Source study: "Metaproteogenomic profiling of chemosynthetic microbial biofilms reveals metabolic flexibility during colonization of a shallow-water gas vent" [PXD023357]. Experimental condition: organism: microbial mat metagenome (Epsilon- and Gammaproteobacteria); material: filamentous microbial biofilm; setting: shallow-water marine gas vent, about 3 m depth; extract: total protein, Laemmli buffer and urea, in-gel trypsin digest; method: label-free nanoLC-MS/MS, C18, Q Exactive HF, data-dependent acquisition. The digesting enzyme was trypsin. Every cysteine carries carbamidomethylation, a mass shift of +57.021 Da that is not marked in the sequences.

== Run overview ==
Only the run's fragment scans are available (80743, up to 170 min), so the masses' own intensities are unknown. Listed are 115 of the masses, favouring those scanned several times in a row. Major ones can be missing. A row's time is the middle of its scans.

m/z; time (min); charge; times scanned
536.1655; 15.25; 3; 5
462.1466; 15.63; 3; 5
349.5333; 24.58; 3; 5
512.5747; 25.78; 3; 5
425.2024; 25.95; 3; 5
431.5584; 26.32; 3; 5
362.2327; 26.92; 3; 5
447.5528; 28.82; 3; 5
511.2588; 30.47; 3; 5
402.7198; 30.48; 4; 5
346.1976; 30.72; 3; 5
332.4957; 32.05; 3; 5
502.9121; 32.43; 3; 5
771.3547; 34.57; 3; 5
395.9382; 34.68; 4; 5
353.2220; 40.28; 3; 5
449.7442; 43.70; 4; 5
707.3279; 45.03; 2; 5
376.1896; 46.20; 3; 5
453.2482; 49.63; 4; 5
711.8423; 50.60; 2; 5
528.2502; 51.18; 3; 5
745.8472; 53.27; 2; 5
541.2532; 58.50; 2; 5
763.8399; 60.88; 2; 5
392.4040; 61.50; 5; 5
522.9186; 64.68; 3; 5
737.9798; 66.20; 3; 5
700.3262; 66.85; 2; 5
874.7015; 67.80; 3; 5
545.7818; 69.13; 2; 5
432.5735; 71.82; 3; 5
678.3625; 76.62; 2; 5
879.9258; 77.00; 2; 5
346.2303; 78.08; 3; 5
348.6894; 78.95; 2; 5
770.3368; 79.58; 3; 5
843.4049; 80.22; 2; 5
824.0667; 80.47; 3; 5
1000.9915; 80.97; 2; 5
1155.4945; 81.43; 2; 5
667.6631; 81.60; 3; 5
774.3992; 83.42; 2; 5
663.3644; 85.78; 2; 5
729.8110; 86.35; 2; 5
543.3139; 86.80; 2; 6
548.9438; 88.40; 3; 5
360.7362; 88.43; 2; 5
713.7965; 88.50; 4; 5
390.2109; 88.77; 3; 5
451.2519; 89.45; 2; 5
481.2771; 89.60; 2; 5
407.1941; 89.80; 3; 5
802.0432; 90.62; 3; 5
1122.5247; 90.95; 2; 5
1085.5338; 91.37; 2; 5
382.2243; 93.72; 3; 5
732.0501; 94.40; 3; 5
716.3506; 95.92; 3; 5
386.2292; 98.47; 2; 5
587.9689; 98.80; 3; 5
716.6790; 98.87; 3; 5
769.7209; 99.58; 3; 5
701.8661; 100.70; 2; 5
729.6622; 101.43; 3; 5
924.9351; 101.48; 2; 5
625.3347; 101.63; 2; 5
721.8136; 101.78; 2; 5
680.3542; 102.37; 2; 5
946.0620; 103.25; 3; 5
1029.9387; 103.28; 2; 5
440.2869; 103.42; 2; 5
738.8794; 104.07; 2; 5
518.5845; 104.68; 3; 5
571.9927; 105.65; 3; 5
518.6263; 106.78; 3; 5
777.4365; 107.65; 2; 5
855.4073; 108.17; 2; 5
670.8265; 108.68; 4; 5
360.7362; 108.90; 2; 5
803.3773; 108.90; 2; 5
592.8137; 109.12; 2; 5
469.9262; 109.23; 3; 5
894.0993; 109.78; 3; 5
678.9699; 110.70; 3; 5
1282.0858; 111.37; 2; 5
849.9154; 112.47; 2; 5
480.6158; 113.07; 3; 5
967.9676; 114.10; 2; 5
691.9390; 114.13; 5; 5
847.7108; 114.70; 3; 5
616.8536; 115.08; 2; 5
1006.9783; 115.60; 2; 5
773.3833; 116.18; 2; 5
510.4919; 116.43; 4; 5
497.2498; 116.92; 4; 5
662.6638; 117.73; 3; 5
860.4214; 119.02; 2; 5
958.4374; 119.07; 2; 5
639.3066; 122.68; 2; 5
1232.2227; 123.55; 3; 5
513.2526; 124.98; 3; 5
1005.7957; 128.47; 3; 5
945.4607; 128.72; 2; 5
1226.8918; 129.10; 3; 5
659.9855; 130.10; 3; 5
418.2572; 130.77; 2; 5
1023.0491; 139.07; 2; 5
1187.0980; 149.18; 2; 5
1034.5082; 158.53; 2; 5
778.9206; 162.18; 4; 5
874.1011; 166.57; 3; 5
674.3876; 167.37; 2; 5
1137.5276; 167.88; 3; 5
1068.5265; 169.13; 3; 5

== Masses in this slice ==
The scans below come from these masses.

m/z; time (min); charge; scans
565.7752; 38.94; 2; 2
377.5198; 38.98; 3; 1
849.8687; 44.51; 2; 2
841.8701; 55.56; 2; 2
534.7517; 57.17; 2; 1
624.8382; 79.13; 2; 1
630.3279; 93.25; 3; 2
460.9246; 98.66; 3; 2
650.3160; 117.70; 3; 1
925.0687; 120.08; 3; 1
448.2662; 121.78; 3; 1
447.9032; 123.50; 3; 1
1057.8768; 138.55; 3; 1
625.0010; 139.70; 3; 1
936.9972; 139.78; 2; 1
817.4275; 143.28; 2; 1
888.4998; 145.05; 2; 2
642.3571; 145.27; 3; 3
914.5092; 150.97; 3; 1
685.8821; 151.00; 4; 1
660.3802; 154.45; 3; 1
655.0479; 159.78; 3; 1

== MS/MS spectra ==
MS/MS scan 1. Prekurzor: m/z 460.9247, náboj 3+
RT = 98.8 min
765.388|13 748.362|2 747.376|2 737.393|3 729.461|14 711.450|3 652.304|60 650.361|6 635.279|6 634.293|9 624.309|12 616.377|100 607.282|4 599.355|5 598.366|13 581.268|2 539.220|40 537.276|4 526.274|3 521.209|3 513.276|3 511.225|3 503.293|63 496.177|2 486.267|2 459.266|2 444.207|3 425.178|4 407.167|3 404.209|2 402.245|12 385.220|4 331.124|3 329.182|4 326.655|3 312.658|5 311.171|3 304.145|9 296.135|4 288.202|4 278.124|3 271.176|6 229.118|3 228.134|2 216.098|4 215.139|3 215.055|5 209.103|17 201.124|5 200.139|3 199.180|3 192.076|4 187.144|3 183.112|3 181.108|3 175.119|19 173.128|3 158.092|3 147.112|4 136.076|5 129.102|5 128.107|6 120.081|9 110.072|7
Fragment matches: 158.09 y1-NH3 | 175.12 y1 | 187.14 int(TL-CO) | 200.14 int(IN-CO) | 215.14 int(TL) | 216.10 int(NT) | 228.13 int(IN) | 271.18 y2-NH3 | 288.20 y2 | 311.17 int(INT-H2O) | 326.66 b6 2+ | 329.18 int(INT) | 486.27 y4-NH3 | 503.29 y4 | 598.37 y5-H2O | 599.36 y5-NH3 | 616.38 y5 | 624.31 a6 | 634.29 b6-H2O | 635.28 b6-NH3 | 652.30 b6 | 711.45 y6-H2O | 729.46 y6 | 737.39 a7 | 747.38 b7-H2O | 748.36 b7-NH3 | 765.39 b7
Shortlist:
#1 EASSRVIINTLR, carrying a sodium ion in place of a proton (+21.982 Da) at an undetermined site - 35%
#2 another sequence or form - 65%

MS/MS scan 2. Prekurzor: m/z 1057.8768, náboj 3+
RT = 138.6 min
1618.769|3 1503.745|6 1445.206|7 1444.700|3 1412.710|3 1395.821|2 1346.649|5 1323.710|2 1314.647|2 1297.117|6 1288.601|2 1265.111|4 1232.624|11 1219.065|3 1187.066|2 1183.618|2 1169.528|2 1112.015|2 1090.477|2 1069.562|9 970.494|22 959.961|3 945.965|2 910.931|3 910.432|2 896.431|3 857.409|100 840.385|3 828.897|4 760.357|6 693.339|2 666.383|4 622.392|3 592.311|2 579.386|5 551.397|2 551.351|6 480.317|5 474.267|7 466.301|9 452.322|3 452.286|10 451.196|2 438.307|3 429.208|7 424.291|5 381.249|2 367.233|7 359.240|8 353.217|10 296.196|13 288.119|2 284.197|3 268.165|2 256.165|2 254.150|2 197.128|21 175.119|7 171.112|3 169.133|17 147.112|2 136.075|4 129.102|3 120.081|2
Fragment matches: 136.08 imm(Y) | 169.13 int(PV-CO) | 171.11 b2 | 175.12 y1 | 197.13 int(PV) | 256.17 int(GVV) | 268.17 int(GIP) | 284.20 b3 | 359.24 y3 | 367.23 int(GIPV) | 381.25 b4 | 429.21 y8 2+ | 452.32 a5 | 466.30 int(PVIGV) | 474.27 y4 | 480.32 b5 | 760.36 y7 | 840.39 y8-NH3 | 857.41 y8 | 970.49 y9 | 1069.56 y10 | 1232.62 y11 | 1346.65 y25 2+
Shortlist:
#1 LGIPVIGVVDSNNPLTNVDYVIPGNDDAIR with a sodium ion in place of a proton (+21.982 Da); the site is not settled - 40%
#2 another sequence or form - 60%

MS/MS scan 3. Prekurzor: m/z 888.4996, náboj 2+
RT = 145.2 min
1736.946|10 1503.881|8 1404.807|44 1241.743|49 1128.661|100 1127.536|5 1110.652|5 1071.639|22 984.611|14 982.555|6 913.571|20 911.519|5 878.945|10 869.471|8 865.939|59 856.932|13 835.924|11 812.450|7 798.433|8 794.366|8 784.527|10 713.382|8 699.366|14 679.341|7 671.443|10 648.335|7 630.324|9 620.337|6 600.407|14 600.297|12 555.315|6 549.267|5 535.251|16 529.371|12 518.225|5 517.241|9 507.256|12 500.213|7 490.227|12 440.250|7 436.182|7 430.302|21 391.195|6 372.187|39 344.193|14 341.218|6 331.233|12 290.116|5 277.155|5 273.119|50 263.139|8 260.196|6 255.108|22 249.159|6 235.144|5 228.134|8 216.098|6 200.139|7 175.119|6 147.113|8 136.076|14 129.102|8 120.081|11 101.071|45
Fragment matches: 101.07 imm(Q) | 129.10 y1-H2O | 136.08 imm(Y) | 147.11 y1 | 200.14 int(QV-CO) | 216.10 int(SQ) | 228.13 int(QV) | 235.14 int(VY-CO) | 249.16 int(YL-CO) | 255.11 b3-H2O | 260.20 y2 | 263.14 int(VY) | 273.12 b3 | 277.16 int(YL) | 331.23 y3 | 341.22 int(AAVV) | 344.19 a4 | 372.19 b4 | 391.20 int(QVY) | 430.30 y4 | 507.26 a5 | 517.24 b5-H2O | 518.23 b5-NH3 | 529.37 y5 | 535.25 b5 | 600.41 y6 | 620.34 a6 | 630.32 b6-H2O | 648.34 b6 | 671.44 y7 | 784.53 y8 | 913.57 y9 | 984.61 y10 | 1071.64 y11 | 1110.65 y12-H2O | 1128.66 y12 | 1241.74 y13 | 1404.81 y14 | 1503.88 y15
Shortlist:
#1 GSQVYLGSAELAAVVALK - 99%

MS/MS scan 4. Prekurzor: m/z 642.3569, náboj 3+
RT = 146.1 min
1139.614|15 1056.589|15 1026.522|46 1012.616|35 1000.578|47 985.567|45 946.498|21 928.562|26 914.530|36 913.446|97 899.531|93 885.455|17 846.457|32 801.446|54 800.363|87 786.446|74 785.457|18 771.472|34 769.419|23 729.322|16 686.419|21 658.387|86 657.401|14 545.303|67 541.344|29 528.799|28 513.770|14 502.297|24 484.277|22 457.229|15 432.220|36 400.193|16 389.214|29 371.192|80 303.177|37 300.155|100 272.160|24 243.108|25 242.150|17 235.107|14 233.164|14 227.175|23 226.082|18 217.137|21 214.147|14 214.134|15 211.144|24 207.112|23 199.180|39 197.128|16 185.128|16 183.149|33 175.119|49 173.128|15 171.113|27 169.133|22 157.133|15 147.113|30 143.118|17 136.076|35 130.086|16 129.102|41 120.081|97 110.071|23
Fragment matches: 175.12 y1 | 242.15 int(GAI) | 303.18 y2 | 371.19 int(LEQ) | 400.19 b3 | 432.22 y3 | 457.23 b9 2+ | 484.28 int(QLLE) | 513.77 b10 2+ | 545.30 y4 | 658.39 y5 | 729.32 b7 | 769.42 y6-NH3 | 786.45 y6 | 800.36 b8 | 885.46 a9 | 899.53 y7 | 913.45 b9 | 1012.62 y8 | 1026.52 b10 | 1139.61 b11
Shortlist:
#1 RQDGNTGAILIQLLEQR - 99%

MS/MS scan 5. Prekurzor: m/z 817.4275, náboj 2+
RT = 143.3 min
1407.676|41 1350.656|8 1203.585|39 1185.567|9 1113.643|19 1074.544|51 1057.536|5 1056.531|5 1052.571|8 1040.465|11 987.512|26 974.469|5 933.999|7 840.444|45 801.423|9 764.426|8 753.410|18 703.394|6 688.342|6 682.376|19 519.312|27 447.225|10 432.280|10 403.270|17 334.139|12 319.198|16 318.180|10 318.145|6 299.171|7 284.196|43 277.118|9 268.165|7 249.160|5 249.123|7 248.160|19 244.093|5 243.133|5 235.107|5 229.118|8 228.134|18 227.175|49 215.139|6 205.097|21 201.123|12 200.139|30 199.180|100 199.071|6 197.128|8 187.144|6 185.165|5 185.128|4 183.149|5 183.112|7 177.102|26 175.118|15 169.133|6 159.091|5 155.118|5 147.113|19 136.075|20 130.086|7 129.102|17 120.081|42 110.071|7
Fragment matches: 120.08 imm(F) | 129.10 y1-H2O | 130.09 y1-NH3 | 136.08 imm(Y) | 147.11 y1 | 177.10 int(GF-CO) | 183.11 int(SL-H2O) | 185.13 int(LA) | 199.18 a2 | 201.12 int(SL) | 205.10 int(GF) | 227.18 b2 | 235.11 int(SF) | 248.16 y2 | 249.12 int(FE-CO) | 277.12 int(FE) | 284.20 b3 | 318.18 int(LGF) | 319.20 y3 | 334.14 int(GFE) | 432.28 y4 | 447.23 int(LGFE) | 519.31 y5 | 682.38 y6 | 753.41 y7 | 840.44 y8 | 987.51 y9 | 1056.53 y10-H2O | 1057.54 y10-H2O M+1 | 1074.54 y10 | 1185.57 y11-H2O | 1203.59 y11 | 1350.66 y12 | 1407.68 y13
Shortlist:
#1 LLGFESFSAYSLATK - 99%

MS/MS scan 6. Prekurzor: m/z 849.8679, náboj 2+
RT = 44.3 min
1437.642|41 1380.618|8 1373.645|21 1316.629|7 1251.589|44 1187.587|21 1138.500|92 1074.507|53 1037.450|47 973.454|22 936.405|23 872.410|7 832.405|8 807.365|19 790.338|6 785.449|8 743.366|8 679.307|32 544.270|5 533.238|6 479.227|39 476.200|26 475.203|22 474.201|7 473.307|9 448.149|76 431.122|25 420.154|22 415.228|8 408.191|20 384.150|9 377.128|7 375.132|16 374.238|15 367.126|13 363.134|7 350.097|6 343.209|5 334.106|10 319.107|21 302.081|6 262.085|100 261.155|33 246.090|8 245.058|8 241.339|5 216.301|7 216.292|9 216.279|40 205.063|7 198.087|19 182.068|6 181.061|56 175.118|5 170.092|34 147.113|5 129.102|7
Fragment matches: 129.10 y1-H2O | 147.11 y1 | 198.09 b2-CH4SO | 205.06 int(M(+15.99)G) | 245.06 b2-NH3 | 246.09 int(MGG) | 261.16 y3 | 262.09 b2 | 302.08 b3-NH3 | 319.11 b3 | 334.11 int(M(+15.99)GE) | 384.15 b4-CH4SO | 420.15 a4 | 431.12 b4-NH3 | 448.15 b4 | 479.23 y5 | 679.31 y7 | 790.34 y8-NH3 | 807.37 y8 | 936.41 y9 | 1037.45 y10 | 1138.50 y11 | 1251.59 y12 | 1380.62 y13 | 1437.64 y14
Shortlist:
#1 NM(+15.99)GEITTEQAESMGGK - 99%

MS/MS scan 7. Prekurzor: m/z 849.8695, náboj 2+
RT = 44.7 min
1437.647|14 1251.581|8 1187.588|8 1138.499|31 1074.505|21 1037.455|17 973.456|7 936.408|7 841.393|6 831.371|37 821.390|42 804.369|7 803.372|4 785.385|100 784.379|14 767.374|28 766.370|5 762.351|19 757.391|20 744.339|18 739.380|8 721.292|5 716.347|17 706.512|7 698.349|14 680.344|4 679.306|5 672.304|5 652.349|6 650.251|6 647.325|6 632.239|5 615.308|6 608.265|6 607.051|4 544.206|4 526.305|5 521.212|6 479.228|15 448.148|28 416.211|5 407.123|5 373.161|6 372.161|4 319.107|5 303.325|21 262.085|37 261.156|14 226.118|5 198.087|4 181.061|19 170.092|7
The same precursor as scan 6 and at about the same time. Recurring here: scan 6's y3, y5, y7, y9, y10, y11, y12 and y14.
Fragment matches: 198.09 b2-CH4SO | 261.16 y3 | 262.09 b2 | 319.11 b3 | 448.15 b4 | 479.23 y5 | 544.21 b5-NH3 | 608.27 y6 | 679.31 y7 | 936.41 y9 | 1037.46 y10 | 1138.50 y11 | 1251.58 y12 | 1437.65 y14
Shortlist:
#1 NM(+15.99)GEITTEQAESMGGK - 99%

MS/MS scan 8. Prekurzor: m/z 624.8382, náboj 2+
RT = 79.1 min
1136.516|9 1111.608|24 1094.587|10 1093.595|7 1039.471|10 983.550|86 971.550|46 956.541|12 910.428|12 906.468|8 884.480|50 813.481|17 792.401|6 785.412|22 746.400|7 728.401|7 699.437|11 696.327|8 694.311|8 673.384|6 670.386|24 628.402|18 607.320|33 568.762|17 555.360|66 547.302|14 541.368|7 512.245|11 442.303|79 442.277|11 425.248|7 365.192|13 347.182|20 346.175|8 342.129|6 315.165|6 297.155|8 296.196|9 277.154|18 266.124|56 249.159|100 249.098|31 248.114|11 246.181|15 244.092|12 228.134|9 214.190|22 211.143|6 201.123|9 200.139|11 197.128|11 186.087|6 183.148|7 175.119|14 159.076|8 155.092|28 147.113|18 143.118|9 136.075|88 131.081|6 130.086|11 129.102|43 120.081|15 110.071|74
Fragment matches: 110.07 imm(H) | 175.12 y1 | 183.15 int(LP-CO) | 200.14 int(QV-CO) | 211.14 int(LP) | 228.13 int(QV) | 248.11 b2-H2O | 249.10 b2-NH3 | 266.12 b2 | 347.18 b3-H2O | 365.19 b3 | 425.25 y4-NH3 | 442.28 y4 | 547.30 y10-H2O 2+ | 555.36 y5 | 670.39 y6 | 694.31 b6 | 785.41 y7 | 884.48 y8 | 983.55 y9 | 1093.60 y10-H2O | 1094.59 y10-NH3 | 1111.61 y10
Shortlist:
#1 HQVVN(+0.98)DLPLGR - 99%

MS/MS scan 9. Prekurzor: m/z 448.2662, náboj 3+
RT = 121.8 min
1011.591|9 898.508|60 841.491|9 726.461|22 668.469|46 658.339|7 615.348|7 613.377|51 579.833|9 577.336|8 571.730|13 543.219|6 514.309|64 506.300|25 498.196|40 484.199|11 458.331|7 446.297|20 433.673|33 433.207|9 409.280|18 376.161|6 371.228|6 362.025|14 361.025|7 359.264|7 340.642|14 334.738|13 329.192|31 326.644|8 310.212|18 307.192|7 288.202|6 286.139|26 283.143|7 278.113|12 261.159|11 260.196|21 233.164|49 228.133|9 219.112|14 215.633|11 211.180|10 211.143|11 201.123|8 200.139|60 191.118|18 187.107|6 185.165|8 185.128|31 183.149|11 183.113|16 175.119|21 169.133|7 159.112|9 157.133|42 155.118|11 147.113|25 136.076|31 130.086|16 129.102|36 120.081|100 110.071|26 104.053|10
Fragment matches: 120.08 imm(F) | 157.13 a2 | 175.12 y1 | 185.13 b2 | 286.14 int(IGD) | 307.19 y6 2+ | 329.19 y3 | 433.21 int(FIGD) | 506.30 y10 2+ | 514.31 y5 | 579.83 y11 2+ | 613.38 y6 | 615.35 y12 2+ | 726.46 y7 | 841.49 y8 | 898.51 y9 | 1011.59 y10
Shortlist:
#1 LAFIGDIVGKPGR - 50%
#2 IAFIGDIVGKPGR - 50%
Leucine and isoleucine cannot be told apart here.

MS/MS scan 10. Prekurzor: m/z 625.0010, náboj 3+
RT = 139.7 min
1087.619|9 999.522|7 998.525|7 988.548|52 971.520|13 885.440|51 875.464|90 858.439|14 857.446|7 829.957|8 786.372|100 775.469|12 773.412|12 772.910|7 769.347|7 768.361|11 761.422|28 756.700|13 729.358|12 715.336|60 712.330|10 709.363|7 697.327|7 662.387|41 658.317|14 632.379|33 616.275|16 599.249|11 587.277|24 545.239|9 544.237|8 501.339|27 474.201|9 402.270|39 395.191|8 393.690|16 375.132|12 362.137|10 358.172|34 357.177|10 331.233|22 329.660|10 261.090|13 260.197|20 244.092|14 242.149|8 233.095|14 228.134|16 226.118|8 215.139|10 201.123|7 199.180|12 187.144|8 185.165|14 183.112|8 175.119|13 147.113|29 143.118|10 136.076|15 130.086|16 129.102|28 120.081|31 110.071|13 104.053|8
Fragment matches: 104.05 imm(M) | 129.10 y1-H2O | 130.09 y1-NH3 | 147.11 y1 | 226.12 b2-NH3 | 228.13 int(LN) | 233.10 int(EM-CO) | 242.15 int(VAA) | 244.09 int(NE) | 260.20 y2 | 261.09 int(EM) | 329.66 b7 2+ | 331.23 y3 | 357.18 int(LNE) | 358.17 b3 | 375.13 int(NEM) | 393.69 b9 2+ | 402.27 y4 | 474.20 int(NEMV) | 501.34 y5 | 587.28 b6 | 632.38 y6 | 658.32 b7 | 697.33 b8-H2O | 715.34 b8 | 761.42 y7 | 768.36 b9-H2O | 769.35 b9-NH3 | 786.37 b9 | 857.45 y8-H2O | 858.44 y8-NH3 | 875.46 y8 | 885.44 b10 | 971.52 y9-NH3 | 988.55 y9 | 998.53 b11 | 999.52 b11 M+1 | 1087.62 y10
Shortlist:
#1 NKDTGAAGAVLNEMVAAIK - 99%

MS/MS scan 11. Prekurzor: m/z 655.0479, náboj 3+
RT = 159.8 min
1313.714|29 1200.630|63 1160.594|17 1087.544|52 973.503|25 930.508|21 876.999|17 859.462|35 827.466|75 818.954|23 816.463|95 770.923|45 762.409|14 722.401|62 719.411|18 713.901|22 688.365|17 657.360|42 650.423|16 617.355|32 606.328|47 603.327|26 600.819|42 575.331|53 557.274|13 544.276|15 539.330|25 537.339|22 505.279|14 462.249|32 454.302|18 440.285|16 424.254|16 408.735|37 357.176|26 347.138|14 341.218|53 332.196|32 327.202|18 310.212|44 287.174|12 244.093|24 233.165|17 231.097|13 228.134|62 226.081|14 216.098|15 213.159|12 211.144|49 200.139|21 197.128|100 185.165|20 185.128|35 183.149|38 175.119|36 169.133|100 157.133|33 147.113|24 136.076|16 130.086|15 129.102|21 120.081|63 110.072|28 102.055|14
Fragment matches: 110.07 imm(H) | 120.08 imm(F) | 169.13 int(PV-CO) | 175.12 y1 | 183.15 a2 | 185.17 int(VI-CO) | 197.13 int(PV) | 200.14 int(IN-CO) | 211.14 b2 | 213.16 int(VI) | 228.13 int(IN) | 310.21 b3 | 327.20 int(VIN) | 341.22 int(INL) | 424.25 int(PVIN) | 440.29 int(VINL) | 454.30 int(INLI) | 462.25 y4 | 537.34 b5 | 544.28 y9 2+ | 575.33 y5 | 600.82 y10 2+ | 617.36 y16 3+ | 650.42 b6 | 657.36 y11 2+ | 713.90 y12 2+ | 722.40 y6 | 762.41 y13-NH3 2+ | 770.92 y13 2+ | 818.95 y14-NH3 2+ | 827.47 y14 2+ | 859.46 y7 | 877.00 y15 2+ | 973.50 y8 | 1087.54 y9 | 1200.63 y10 | 1313.71 y11
Shortlist:
#1 IPVINLILNNHFLGMVR - 99%

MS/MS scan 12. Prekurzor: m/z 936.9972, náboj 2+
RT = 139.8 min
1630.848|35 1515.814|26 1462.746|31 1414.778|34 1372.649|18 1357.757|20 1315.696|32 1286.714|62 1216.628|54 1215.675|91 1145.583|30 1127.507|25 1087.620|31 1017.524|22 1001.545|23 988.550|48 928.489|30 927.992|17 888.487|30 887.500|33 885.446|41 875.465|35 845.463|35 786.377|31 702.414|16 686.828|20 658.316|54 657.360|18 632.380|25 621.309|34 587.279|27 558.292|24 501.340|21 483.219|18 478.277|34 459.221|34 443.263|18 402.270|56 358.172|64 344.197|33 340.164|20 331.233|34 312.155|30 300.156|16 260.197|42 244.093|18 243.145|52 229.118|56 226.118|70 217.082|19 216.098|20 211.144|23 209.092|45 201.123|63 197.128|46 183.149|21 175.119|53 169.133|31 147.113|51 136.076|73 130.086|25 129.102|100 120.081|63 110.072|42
Same neutral mass as scan 10, at another charge and at about the same time. The peaks in common include that scan's y2, y3, y4, y5, y6, y8, y9 and y10.
Fragment matches: 129.10 y1-H2O | 130.09 y1-NH3 | 147.11 y1 | 216.10 int(NE-CO) | 217.08 int(DT) | 226.12 b2-NH3 | 243.15 b2 | 244.09 int(NE) | 260.20 y2 | 331.23 y3 | 340.16 b3-H2O | 358.17 b3 | 402.27 y4 | 459.22 b4 | 501.34 y5 | 587.28 b6 | 621.31 b13 2+ | 632.38 y6 | 658.32 b7 | 686.83 b14 2+ | 786.38 b9 | 875.47 y8 | 885.45 b10 | 927.99 precursor-H2O 2+ | 928.49 precursor-NH3 2+ | 988.55 y9 | 1087.62 y10 | 1215.68 y12 | 1286.71 y13 | 1357.76 y14 | 1372.65 b14 | 1414.78 y15 | 1515.81 y16 | 1630.85 y17
Shortlist:
#1 NKDTGAAGAVLNEMVAAIK - 99%

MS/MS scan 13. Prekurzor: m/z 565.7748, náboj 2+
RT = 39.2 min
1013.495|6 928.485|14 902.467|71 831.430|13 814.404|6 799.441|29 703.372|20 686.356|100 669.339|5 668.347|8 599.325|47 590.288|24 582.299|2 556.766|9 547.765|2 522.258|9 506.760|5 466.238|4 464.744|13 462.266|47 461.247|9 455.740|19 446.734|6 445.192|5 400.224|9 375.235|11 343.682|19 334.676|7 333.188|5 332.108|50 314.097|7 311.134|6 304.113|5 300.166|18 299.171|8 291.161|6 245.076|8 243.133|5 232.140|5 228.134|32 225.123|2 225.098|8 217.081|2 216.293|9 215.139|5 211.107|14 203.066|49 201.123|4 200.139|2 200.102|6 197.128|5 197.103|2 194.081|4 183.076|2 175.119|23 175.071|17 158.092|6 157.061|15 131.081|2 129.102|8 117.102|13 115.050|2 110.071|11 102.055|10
Fragment matches: 102.06 imm(E) | 110.07 imm(H) | 158.09 y1-NH3 | 175.07 a2 | 175.12 y1 | 197.10 int(SH-CO) | 201.12 int(LS) | 203.07 b2 | 215.14 int(EL-CO) | 217.08 int(DE-CO) | 225.10 int(SH) | 225.12 int(EL-H2O) | 243.13 int(EL) | 245.08 int(DE) | 291.16 y5-H2O 2+ | 300.17 y5 2+ | 304.11 a3 | 314.10 b3-H2O | 332.11 b3 | 334.68 y6-H2O 2+ | 343.68 y6 2+ | 375.24 y3 | 400.22 y7 2+ | 445.19 b4 | 455.74 y8-H2O 2+ | 462.27 y4 | 464.74 y8 2+ | 522.26 y9 2+ | 556.77 precursor-H2O 2+ | 582.30 y5-NH3 | 599.33 y5 | 668.35 y6-H2O | 686.36 y6 | 799.44 y7 | 928.49 y8
Shortlist:
#1 SDELSHSSLR - 99%

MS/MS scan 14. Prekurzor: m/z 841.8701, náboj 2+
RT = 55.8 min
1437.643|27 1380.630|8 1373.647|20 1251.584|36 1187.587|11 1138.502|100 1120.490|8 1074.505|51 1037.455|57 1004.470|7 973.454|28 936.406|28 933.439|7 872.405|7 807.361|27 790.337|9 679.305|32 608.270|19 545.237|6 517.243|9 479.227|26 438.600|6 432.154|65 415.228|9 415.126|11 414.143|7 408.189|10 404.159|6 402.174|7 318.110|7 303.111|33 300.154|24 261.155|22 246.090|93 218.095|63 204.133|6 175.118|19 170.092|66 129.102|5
Against scan 6, this peptide measures about 16.00 Da lighter. The peaks in common include scan 6's y7, y8, y9, y10, y11, y12, y13 and y14. Shifted by that mass: scan 6's b2 to 246.09, b3 to 303.11, b4 to 432.15.
Fragment matches: 129.10 y1-H2O | 204.13 y2 | 218.10 a2 | 246.09 b2 | 261.16 y3 | 300.15 int(GEI) | 303.11 b3 | 318.11 int(MGE) | 404.16 a4 | 414.14 b4-H2O | 415.13 b4-NH3 | 432.15 b4 | 479.23 y5 | 517.24 a5 | 545.24 b5 | 608.27 y6 | 679.31 y7 | 790.34 y8-NH3 | 807.36 y8 | 936.41 y9 | 1037.46 y10 | 1120.49 y11-H2O | 1138.50 y11 | 1251.58 y12 | 1380.63 y13 | 1437.64 y14
Shortlist:
#1 NMGEITTEQAESMGGK - 99%

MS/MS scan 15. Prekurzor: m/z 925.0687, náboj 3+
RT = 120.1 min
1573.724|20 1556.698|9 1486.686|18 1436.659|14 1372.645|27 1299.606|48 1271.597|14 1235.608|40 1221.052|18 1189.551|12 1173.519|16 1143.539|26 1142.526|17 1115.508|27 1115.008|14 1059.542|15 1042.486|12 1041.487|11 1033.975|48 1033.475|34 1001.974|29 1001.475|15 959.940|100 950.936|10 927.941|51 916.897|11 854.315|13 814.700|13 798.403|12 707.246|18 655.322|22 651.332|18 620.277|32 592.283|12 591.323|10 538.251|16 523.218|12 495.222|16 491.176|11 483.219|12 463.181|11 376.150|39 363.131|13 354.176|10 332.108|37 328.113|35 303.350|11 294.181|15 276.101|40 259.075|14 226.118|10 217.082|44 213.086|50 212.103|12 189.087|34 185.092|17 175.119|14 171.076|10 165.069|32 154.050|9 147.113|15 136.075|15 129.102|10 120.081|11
Fragment matches: none made
Shortlist: no reliable match

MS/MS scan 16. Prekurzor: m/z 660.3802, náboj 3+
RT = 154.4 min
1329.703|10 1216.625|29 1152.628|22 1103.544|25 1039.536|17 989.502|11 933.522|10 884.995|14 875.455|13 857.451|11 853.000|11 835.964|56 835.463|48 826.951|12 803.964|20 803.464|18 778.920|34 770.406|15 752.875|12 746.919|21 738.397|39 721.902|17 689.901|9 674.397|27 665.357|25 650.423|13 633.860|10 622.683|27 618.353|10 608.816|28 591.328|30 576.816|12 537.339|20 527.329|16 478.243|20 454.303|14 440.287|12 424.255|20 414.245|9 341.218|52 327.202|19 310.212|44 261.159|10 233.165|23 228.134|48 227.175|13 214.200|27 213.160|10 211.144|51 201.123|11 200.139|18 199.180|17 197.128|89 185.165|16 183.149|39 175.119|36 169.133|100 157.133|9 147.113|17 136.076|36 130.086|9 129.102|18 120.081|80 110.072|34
Compared with scan 11, this peptide measures about 16.00 Da heavier. Shared peaks include scan 11's b2, b3, b5, b6 and y1. Shifted by that mass: that scan's y4 to 478.24, y5 to 591.33, y6 to 738.40, y7 to 875.46, y8 to 989.50.
Fragment matches: 110.07 imm(H) | 120.08 imm(F) | 169.13 int(PV-CO) | 175.12 y1 | 183.15 a2 | 185.17 int(VI-CO) | 197.13 int(PV) | 199.18 int(LI-CO) | 200.14 int(IN-CO) | 211.14 b2 | 213.16 int(VI) | 227.18 int(LI) | 228.13 int(IN) | 233.17 int(FL-CO) | 261.16 int(FL) | 310.21 b3 | 327.20 int(VIN) | 341.22 int(INL) | 414.25 y4-CH4SO | 424.26 int(PVIN) | 440.29 int(VINL) | 454.30 int(INLI) | 478.24 y4 | 527.33 y5-CH4SO | 537.34 b5 | 576.82 y10-CH4SO 2+ | 591.33 y5 | 608.82 y10 2+ | 622.68 y16 3+ | 650.42 b6 | 665.36 y11 2+ | 674.40 y6-CH4SO | 689.90 y12-CH4SO 2+ | 721.90 y12 2+ | 738.40 y6 | 746.92 y13-CH4SO 2+ | 770.41 y13-NH3 2+ | 778.92 y13 2+ | 803.46 y14-CH4SO 2+ | 803.96 y14-CH4SO 2+ M+1 | 826.95 y14-NH3 2+ | 835.46 y14 2+ | 835.96 y14 2+ M+1 | 853.00 y15-CH4SO 2+ | 875.46 y7 | 885.00 y15 2+ | 933.52 y16 2+ | 989.50 y8 | 1039.54 y9-CH4SO | 1103.54 y9 | 1152.63 y10-CH4SO | 1216.63 y10 | 1329.70 y11
Shortlist:
#1 IPVINLILNNHFLGM(+15.99)VR - 99%

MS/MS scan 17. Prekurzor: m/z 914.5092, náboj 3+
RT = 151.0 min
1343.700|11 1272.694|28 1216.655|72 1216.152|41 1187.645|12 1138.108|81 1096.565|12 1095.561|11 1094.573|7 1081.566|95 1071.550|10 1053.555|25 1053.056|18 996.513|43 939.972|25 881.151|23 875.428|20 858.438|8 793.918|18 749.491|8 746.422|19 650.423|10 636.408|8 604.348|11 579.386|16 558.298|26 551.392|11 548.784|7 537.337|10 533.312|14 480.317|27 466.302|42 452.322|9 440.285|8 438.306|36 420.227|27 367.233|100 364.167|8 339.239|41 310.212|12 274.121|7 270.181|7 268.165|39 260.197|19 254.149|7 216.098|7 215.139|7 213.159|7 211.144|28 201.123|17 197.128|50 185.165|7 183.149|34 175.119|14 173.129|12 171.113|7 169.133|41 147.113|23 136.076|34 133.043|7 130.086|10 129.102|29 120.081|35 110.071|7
Fragment matches: 129.10 y1-H2O | 130.09 y1-NH3 | 133.04 imm(C(cam)) | 136.08 imm(Y) | 147.11 y1 | 169.13 a2 | 171.11 int(LG) | 173.13 int(VT-CO) | 183.15 int(PL-CO) | 185.17 int(VI-CO) | 197.13 b2 | 201.12 int(VT) | 211.14 int(PL) | 213.16 int(VI) | 260.20 y2 | 268.17 int(PLG) | 270.18 int(LGV) | 274.12 int(LC) | 310.21 b3 | 339.24 a4 | 367.23 b4 | 420.23 y3 | 438.31 a5 | 466.30 b5 | 480.32 int(PLGVI) | 533.31 y4 | 537.34 int(PLGVIG) | 551.39 a6 | 579.39 b6 | 604.35 y5 | 636.41 b7 | 746.42 y7 | 749.49 b8 | 793.92 y15 2+ | 858.44 y16 2+ | 881.15 y25 3+ | 939.97 y17 2+ | 996.51 y18 2+ | 1053.06 y19 2+ | 1053.56 y19 2+ M+1 | 1081.57 y20 2+ | 1138.11 y21 2+ | 1187.65 y22 2+ | 1216.15 y23 2+ | 1216.66 y23 2+ M+1 | 1272.69 y24 2+ | 1343.70 y13
Shortlist:
#1 VPLGVIGIIYESRPNVTADAAALCLK with an M+1 precursor - 99%

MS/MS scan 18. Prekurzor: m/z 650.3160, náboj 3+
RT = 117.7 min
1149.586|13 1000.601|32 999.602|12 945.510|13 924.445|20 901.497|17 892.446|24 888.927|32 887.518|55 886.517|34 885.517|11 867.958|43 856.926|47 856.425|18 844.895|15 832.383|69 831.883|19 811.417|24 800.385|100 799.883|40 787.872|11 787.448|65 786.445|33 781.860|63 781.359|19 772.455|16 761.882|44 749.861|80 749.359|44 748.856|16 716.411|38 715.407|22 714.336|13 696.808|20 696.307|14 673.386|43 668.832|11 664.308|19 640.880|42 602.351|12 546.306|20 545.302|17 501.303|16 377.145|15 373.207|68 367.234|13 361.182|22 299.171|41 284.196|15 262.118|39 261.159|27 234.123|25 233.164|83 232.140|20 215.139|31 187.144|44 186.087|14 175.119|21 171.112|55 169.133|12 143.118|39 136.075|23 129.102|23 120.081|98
Fragment matches: 120.08 imm(F) | 129.10 y1-H2O | 136.08 imm(Y) | 233.16 a2 | 261.16 b2 | 373.21 y3 | 377.15 int(NFD) | 501.30 y4 | 602.35 y5 | 673.39 y6 | 714.34 y12 2+ | 772.46 y7 | 787.87 y13 2+ | 844.90 y14 2+ | 901.50 y8 | 1149.59 y10
Shortlist:
#1 LFNFDYTM(+15.99)EVATKPEK - 99%

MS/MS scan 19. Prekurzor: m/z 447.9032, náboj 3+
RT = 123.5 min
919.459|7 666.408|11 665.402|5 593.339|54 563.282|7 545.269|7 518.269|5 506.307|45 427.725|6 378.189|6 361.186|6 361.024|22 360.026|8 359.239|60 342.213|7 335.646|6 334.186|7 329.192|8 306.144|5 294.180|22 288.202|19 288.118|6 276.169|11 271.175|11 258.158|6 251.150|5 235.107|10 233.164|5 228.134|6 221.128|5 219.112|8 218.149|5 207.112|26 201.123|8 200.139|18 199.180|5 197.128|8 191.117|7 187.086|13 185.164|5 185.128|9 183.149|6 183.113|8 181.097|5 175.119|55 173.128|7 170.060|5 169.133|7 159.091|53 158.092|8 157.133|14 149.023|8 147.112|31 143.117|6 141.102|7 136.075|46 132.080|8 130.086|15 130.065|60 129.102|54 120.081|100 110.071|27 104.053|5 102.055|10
Fragment matches: 102.06 imm(E) | 120.08 imm(F) | 157.13 int(AL-CO) | 158.09 y1-NH3 | 159.09 imm(W) | 175.12 y1 | 185.13 int(AL) | 191.12 int(FA-CO) | 207.11 int(SF-CO) | 219.11 int(FA) | 235.11 int(SF) | 258.16 b2-H2O | 271.18 y2-NH3 | 276.17 b2 | 288.12 int(TEG) | 288.20 y2 | 306.14 int(SFA) | 342.21 y3-NH3 | 359.24 y3 | 506.31 y4 | 545.27 b5-H2O | 563.28 b5 | 593.34 y5
Shortlist:
#1 KFTEGWSFALR - 99%

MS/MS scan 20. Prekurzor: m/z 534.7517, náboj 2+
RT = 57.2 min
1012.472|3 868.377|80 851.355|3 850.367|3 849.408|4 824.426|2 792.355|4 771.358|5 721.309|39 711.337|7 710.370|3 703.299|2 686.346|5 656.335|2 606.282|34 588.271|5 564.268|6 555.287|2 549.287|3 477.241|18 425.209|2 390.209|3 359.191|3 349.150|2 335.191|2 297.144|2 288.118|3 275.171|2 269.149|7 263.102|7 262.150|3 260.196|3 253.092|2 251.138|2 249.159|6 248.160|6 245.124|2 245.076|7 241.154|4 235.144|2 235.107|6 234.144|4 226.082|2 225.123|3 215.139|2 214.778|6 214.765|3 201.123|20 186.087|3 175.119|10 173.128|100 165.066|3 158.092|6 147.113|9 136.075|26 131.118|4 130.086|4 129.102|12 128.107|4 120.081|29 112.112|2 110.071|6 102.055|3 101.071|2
Fragment matches: 101.07 imm(Q) | 102.06 imm(E) | 120.08 imm(F) | 158.09 y1-NH3 | 173.13 a2 | 175.12 y1 | 201.12 b2 | 235.11 int(FD-CO) | 245.08 int(DE) | 245.12 y2-NH3 | 262.15 y2 | 263.10 int(FD) | 390.21 y3 | 477.24 y4 | 588.27 y5-H2O | 606.28 y5 | 703.30 y6-H2O | 721.31 y6 | 850.37 y7-H2O | 851.36 y7-NH3 | 868.38 y7
Shortlist:
#1 SIFDESQSR - 55%
#2 SLFDESQSR - 45%
Leucine and isoleucine cannot be told apart here.

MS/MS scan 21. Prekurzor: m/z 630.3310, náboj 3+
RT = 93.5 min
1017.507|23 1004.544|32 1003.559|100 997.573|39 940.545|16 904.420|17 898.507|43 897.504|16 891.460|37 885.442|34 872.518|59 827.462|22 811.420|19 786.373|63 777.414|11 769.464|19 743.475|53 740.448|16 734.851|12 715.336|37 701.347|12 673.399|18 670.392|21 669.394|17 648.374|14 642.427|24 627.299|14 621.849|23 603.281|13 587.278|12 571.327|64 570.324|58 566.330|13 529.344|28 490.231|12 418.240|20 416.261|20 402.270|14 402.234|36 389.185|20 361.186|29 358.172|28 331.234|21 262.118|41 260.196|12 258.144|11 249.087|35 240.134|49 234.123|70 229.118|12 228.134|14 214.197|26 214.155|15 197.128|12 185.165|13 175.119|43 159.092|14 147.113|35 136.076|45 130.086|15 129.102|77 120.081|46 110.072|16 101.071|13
Against scan 10, the neutral mass is about 15.99 Da heavier. Shared peaks include scan 10's b6, b8, b9, b10, y1, y2, y3 and y4. Moved by the same mass: that scan's y6 to 648.37, y7 to 777.41, y8 to 891.46, y9 to 1004.54.
Fragment matches: 129.10 y1-H2O | 130.09 y1-NH3 | 147.11 y1 | 228.13 int(GAV) | 260.20 y2 | 331.23 y3 | 358.17 b3 | 389.19 int(M(+15.99)VAA) | 402.27 y4 | 587.28 b6 | 648.37 y6 | 715.34 b8 | 777.41 y7 | 786.37 b9 | 827.46 y8-CH4SO | 885.44 b10 | 891.46 y8 | 940.55 y9-CH4SO | 1004.54 y9
Shortlist:
#1 NKDTGAAGAVLNEM(+15.99)VAAIK - 99%

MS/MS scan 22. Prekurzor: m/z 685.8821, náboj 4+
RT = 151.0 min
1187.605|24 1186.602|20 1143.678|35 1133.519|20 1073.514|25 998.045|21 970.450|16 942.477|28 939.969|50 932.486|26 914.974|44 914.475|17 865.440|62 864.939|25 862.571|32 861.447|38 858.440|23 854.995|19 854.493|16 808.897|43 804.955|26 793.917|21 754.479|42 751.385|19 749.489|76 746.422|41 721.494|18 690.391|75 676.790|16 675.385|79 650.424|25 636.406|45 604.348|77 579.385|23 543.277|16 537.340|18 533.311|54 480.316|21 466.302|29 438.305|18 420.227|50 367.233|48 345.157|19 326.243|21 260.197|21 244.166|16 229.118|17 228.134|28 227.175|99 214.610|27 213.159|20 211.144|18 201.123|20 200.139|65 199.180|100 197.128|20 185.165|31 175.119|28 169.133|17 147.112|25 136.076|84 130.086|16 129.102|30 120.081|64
Fragment matches: 129.10 y1-H2O | 130.09 y1-NH3 | 136.08 imm(Y) | 147.11 y1 | 169.13 a2 | 185.17 int(VI-CO) | 197.13 b2 | 199.18 int(II-CO) | 201.12 int(VT) | 211.14 int(PL) | 213.16 int(VI) | 227.18 int(II) | 260.20 y2 | 345.16 int(ALC) | 367.23 b4 | 420.23 y3 | 438.31 a5 | 466.30 b5 | 480.32 int(PLGVI) | 533.31 y4 | 537.34 int(PLGVIG) | 579.39 b6 | 604.35 y5 | 636.41 b7 | 675.39 y6 | 721.49 a8 | 746.42 y7 | 749.49 b8 | 793.92 y15 2+ | 804.96 b15 2+ | 854.49 b16 2+ | 855.00 b16 2+ M+1 | 858.44 y16 2+ | 861.45 y8 | 862.57 b9 | 914.48 y9-H2O | 932.49 y9 | 939.97 y17 2+ | 998.05 b19 2+
Shortlist:
#1 VPLGVIGIIYESRPNVTADAAALCLK - 98%

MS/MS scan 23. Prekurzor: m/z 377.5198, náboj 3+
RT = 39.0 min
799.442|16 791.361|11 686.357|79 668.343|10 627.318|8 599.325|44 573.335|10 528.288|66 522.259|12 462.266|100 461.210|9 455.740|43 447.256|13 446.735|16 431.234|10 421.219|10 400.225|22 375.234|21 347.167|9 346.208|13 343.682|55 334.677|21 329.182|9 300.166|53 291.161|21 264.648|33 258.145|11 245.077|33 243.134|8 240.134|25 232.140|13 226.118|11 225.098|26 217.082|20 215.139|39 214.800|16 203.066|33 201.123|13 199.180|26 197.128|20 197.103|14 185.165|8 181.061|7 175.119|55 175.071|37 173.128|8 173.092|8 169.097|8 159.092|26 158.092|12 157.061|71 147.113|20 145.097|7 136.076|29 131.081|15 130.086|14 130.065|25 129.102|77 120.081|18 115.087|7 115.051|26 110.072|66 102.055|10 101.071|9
Same neutral mass as scan 13, in a different charge state and at about the same time. Recurring here: scan 13's y4, y5, y5 2+, y6, y6 2+, y7, y7 2+ and y9 2+.
Fragment matches: 102.06 imm(E) | 110.07 imm(H) | 158.09 y1-NH3 | 173.13 int(LS-CO) | 175.07 a2 | 175.12 y1 | 197.10 int(SH-CO) | 201.12 int(LS) | 203.07 b2 | 215.14 int(EL-CO) | 217.08 int(DE-CO) | 225.10 int(SH) | 243.13 int(EL) | 245.08 int(DE) | 291.16 y5-H2O 2+ | 300.17 y5 2+ | 334.68 y6-H2O 2+ | 343.68 y6 2+ | 375.23 y3 | 400.23 y7 2+ | 455.74 y8-H2O 2+ | 462.27 y4 | 522.26 y9 2+ | 599.33 y5 | 668.34 y6-H2O | 686.36 y6 | 799.44 y7
Shortlist:
#1 SDELSHSSLR - 99%

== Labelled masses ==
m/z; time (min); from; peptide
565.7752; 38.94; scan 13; SDELSHSSLR
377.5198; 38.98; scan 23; SDELSHSSLR
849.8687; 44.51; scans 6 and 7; NM(+15.99)GEITTEQAESMGGK
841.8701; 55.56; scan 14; NMGEITTEQAESMGGK
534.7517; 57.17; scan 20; SIFDESQSR (I or L uncertain)
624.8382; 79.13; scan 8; HQVVN(+0.98)DLPLGR
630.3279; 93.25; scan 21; NKDTGAAGAVLNEM(+15.99)VAAIK
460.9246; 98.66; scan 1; EASSRVIINTLR, carrying a sodium ion in place of a proton (+21.982 Da) at an undetermined site (only a guess)
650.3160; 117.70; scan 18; LFNFDYTM(+15.99)EVATKPEK
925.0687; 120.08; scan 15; unassigned
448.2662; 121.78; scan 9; LAFIGDIVGKPGR (I or L uncertain)
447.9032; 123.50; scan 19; KFTEGWSFALR
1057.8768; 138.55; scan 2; LGIPVIGVVDSNNPLTNVDYVIPGNDDAIR plus a sodium ion in place of a proton (+21.982 Da), site not determined (only a guess)
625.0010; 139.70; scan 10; NKDTGAAGAVLNEMVAAIK
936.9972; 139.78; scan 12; NKDTGAAGAVLNEMVAAIK
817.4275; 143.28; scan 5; LLGFESFSAYSLATK
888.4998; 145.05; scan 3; GSQVYLGSAELAAVVALK
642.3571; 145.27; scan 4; RQDGNTGAILIQLLEQR
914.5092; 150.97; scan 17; VPLGVIGIIYESRPNVTADAAALCLK with an M+1 precursor
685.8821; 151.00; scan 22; VPLGVIGIIYESRPNVTADAAALCLK
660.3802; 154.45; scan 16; IPVINLILNNHFLGM(+15.99)VR
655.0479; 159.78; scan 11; IPVINLILNNHFLGMVR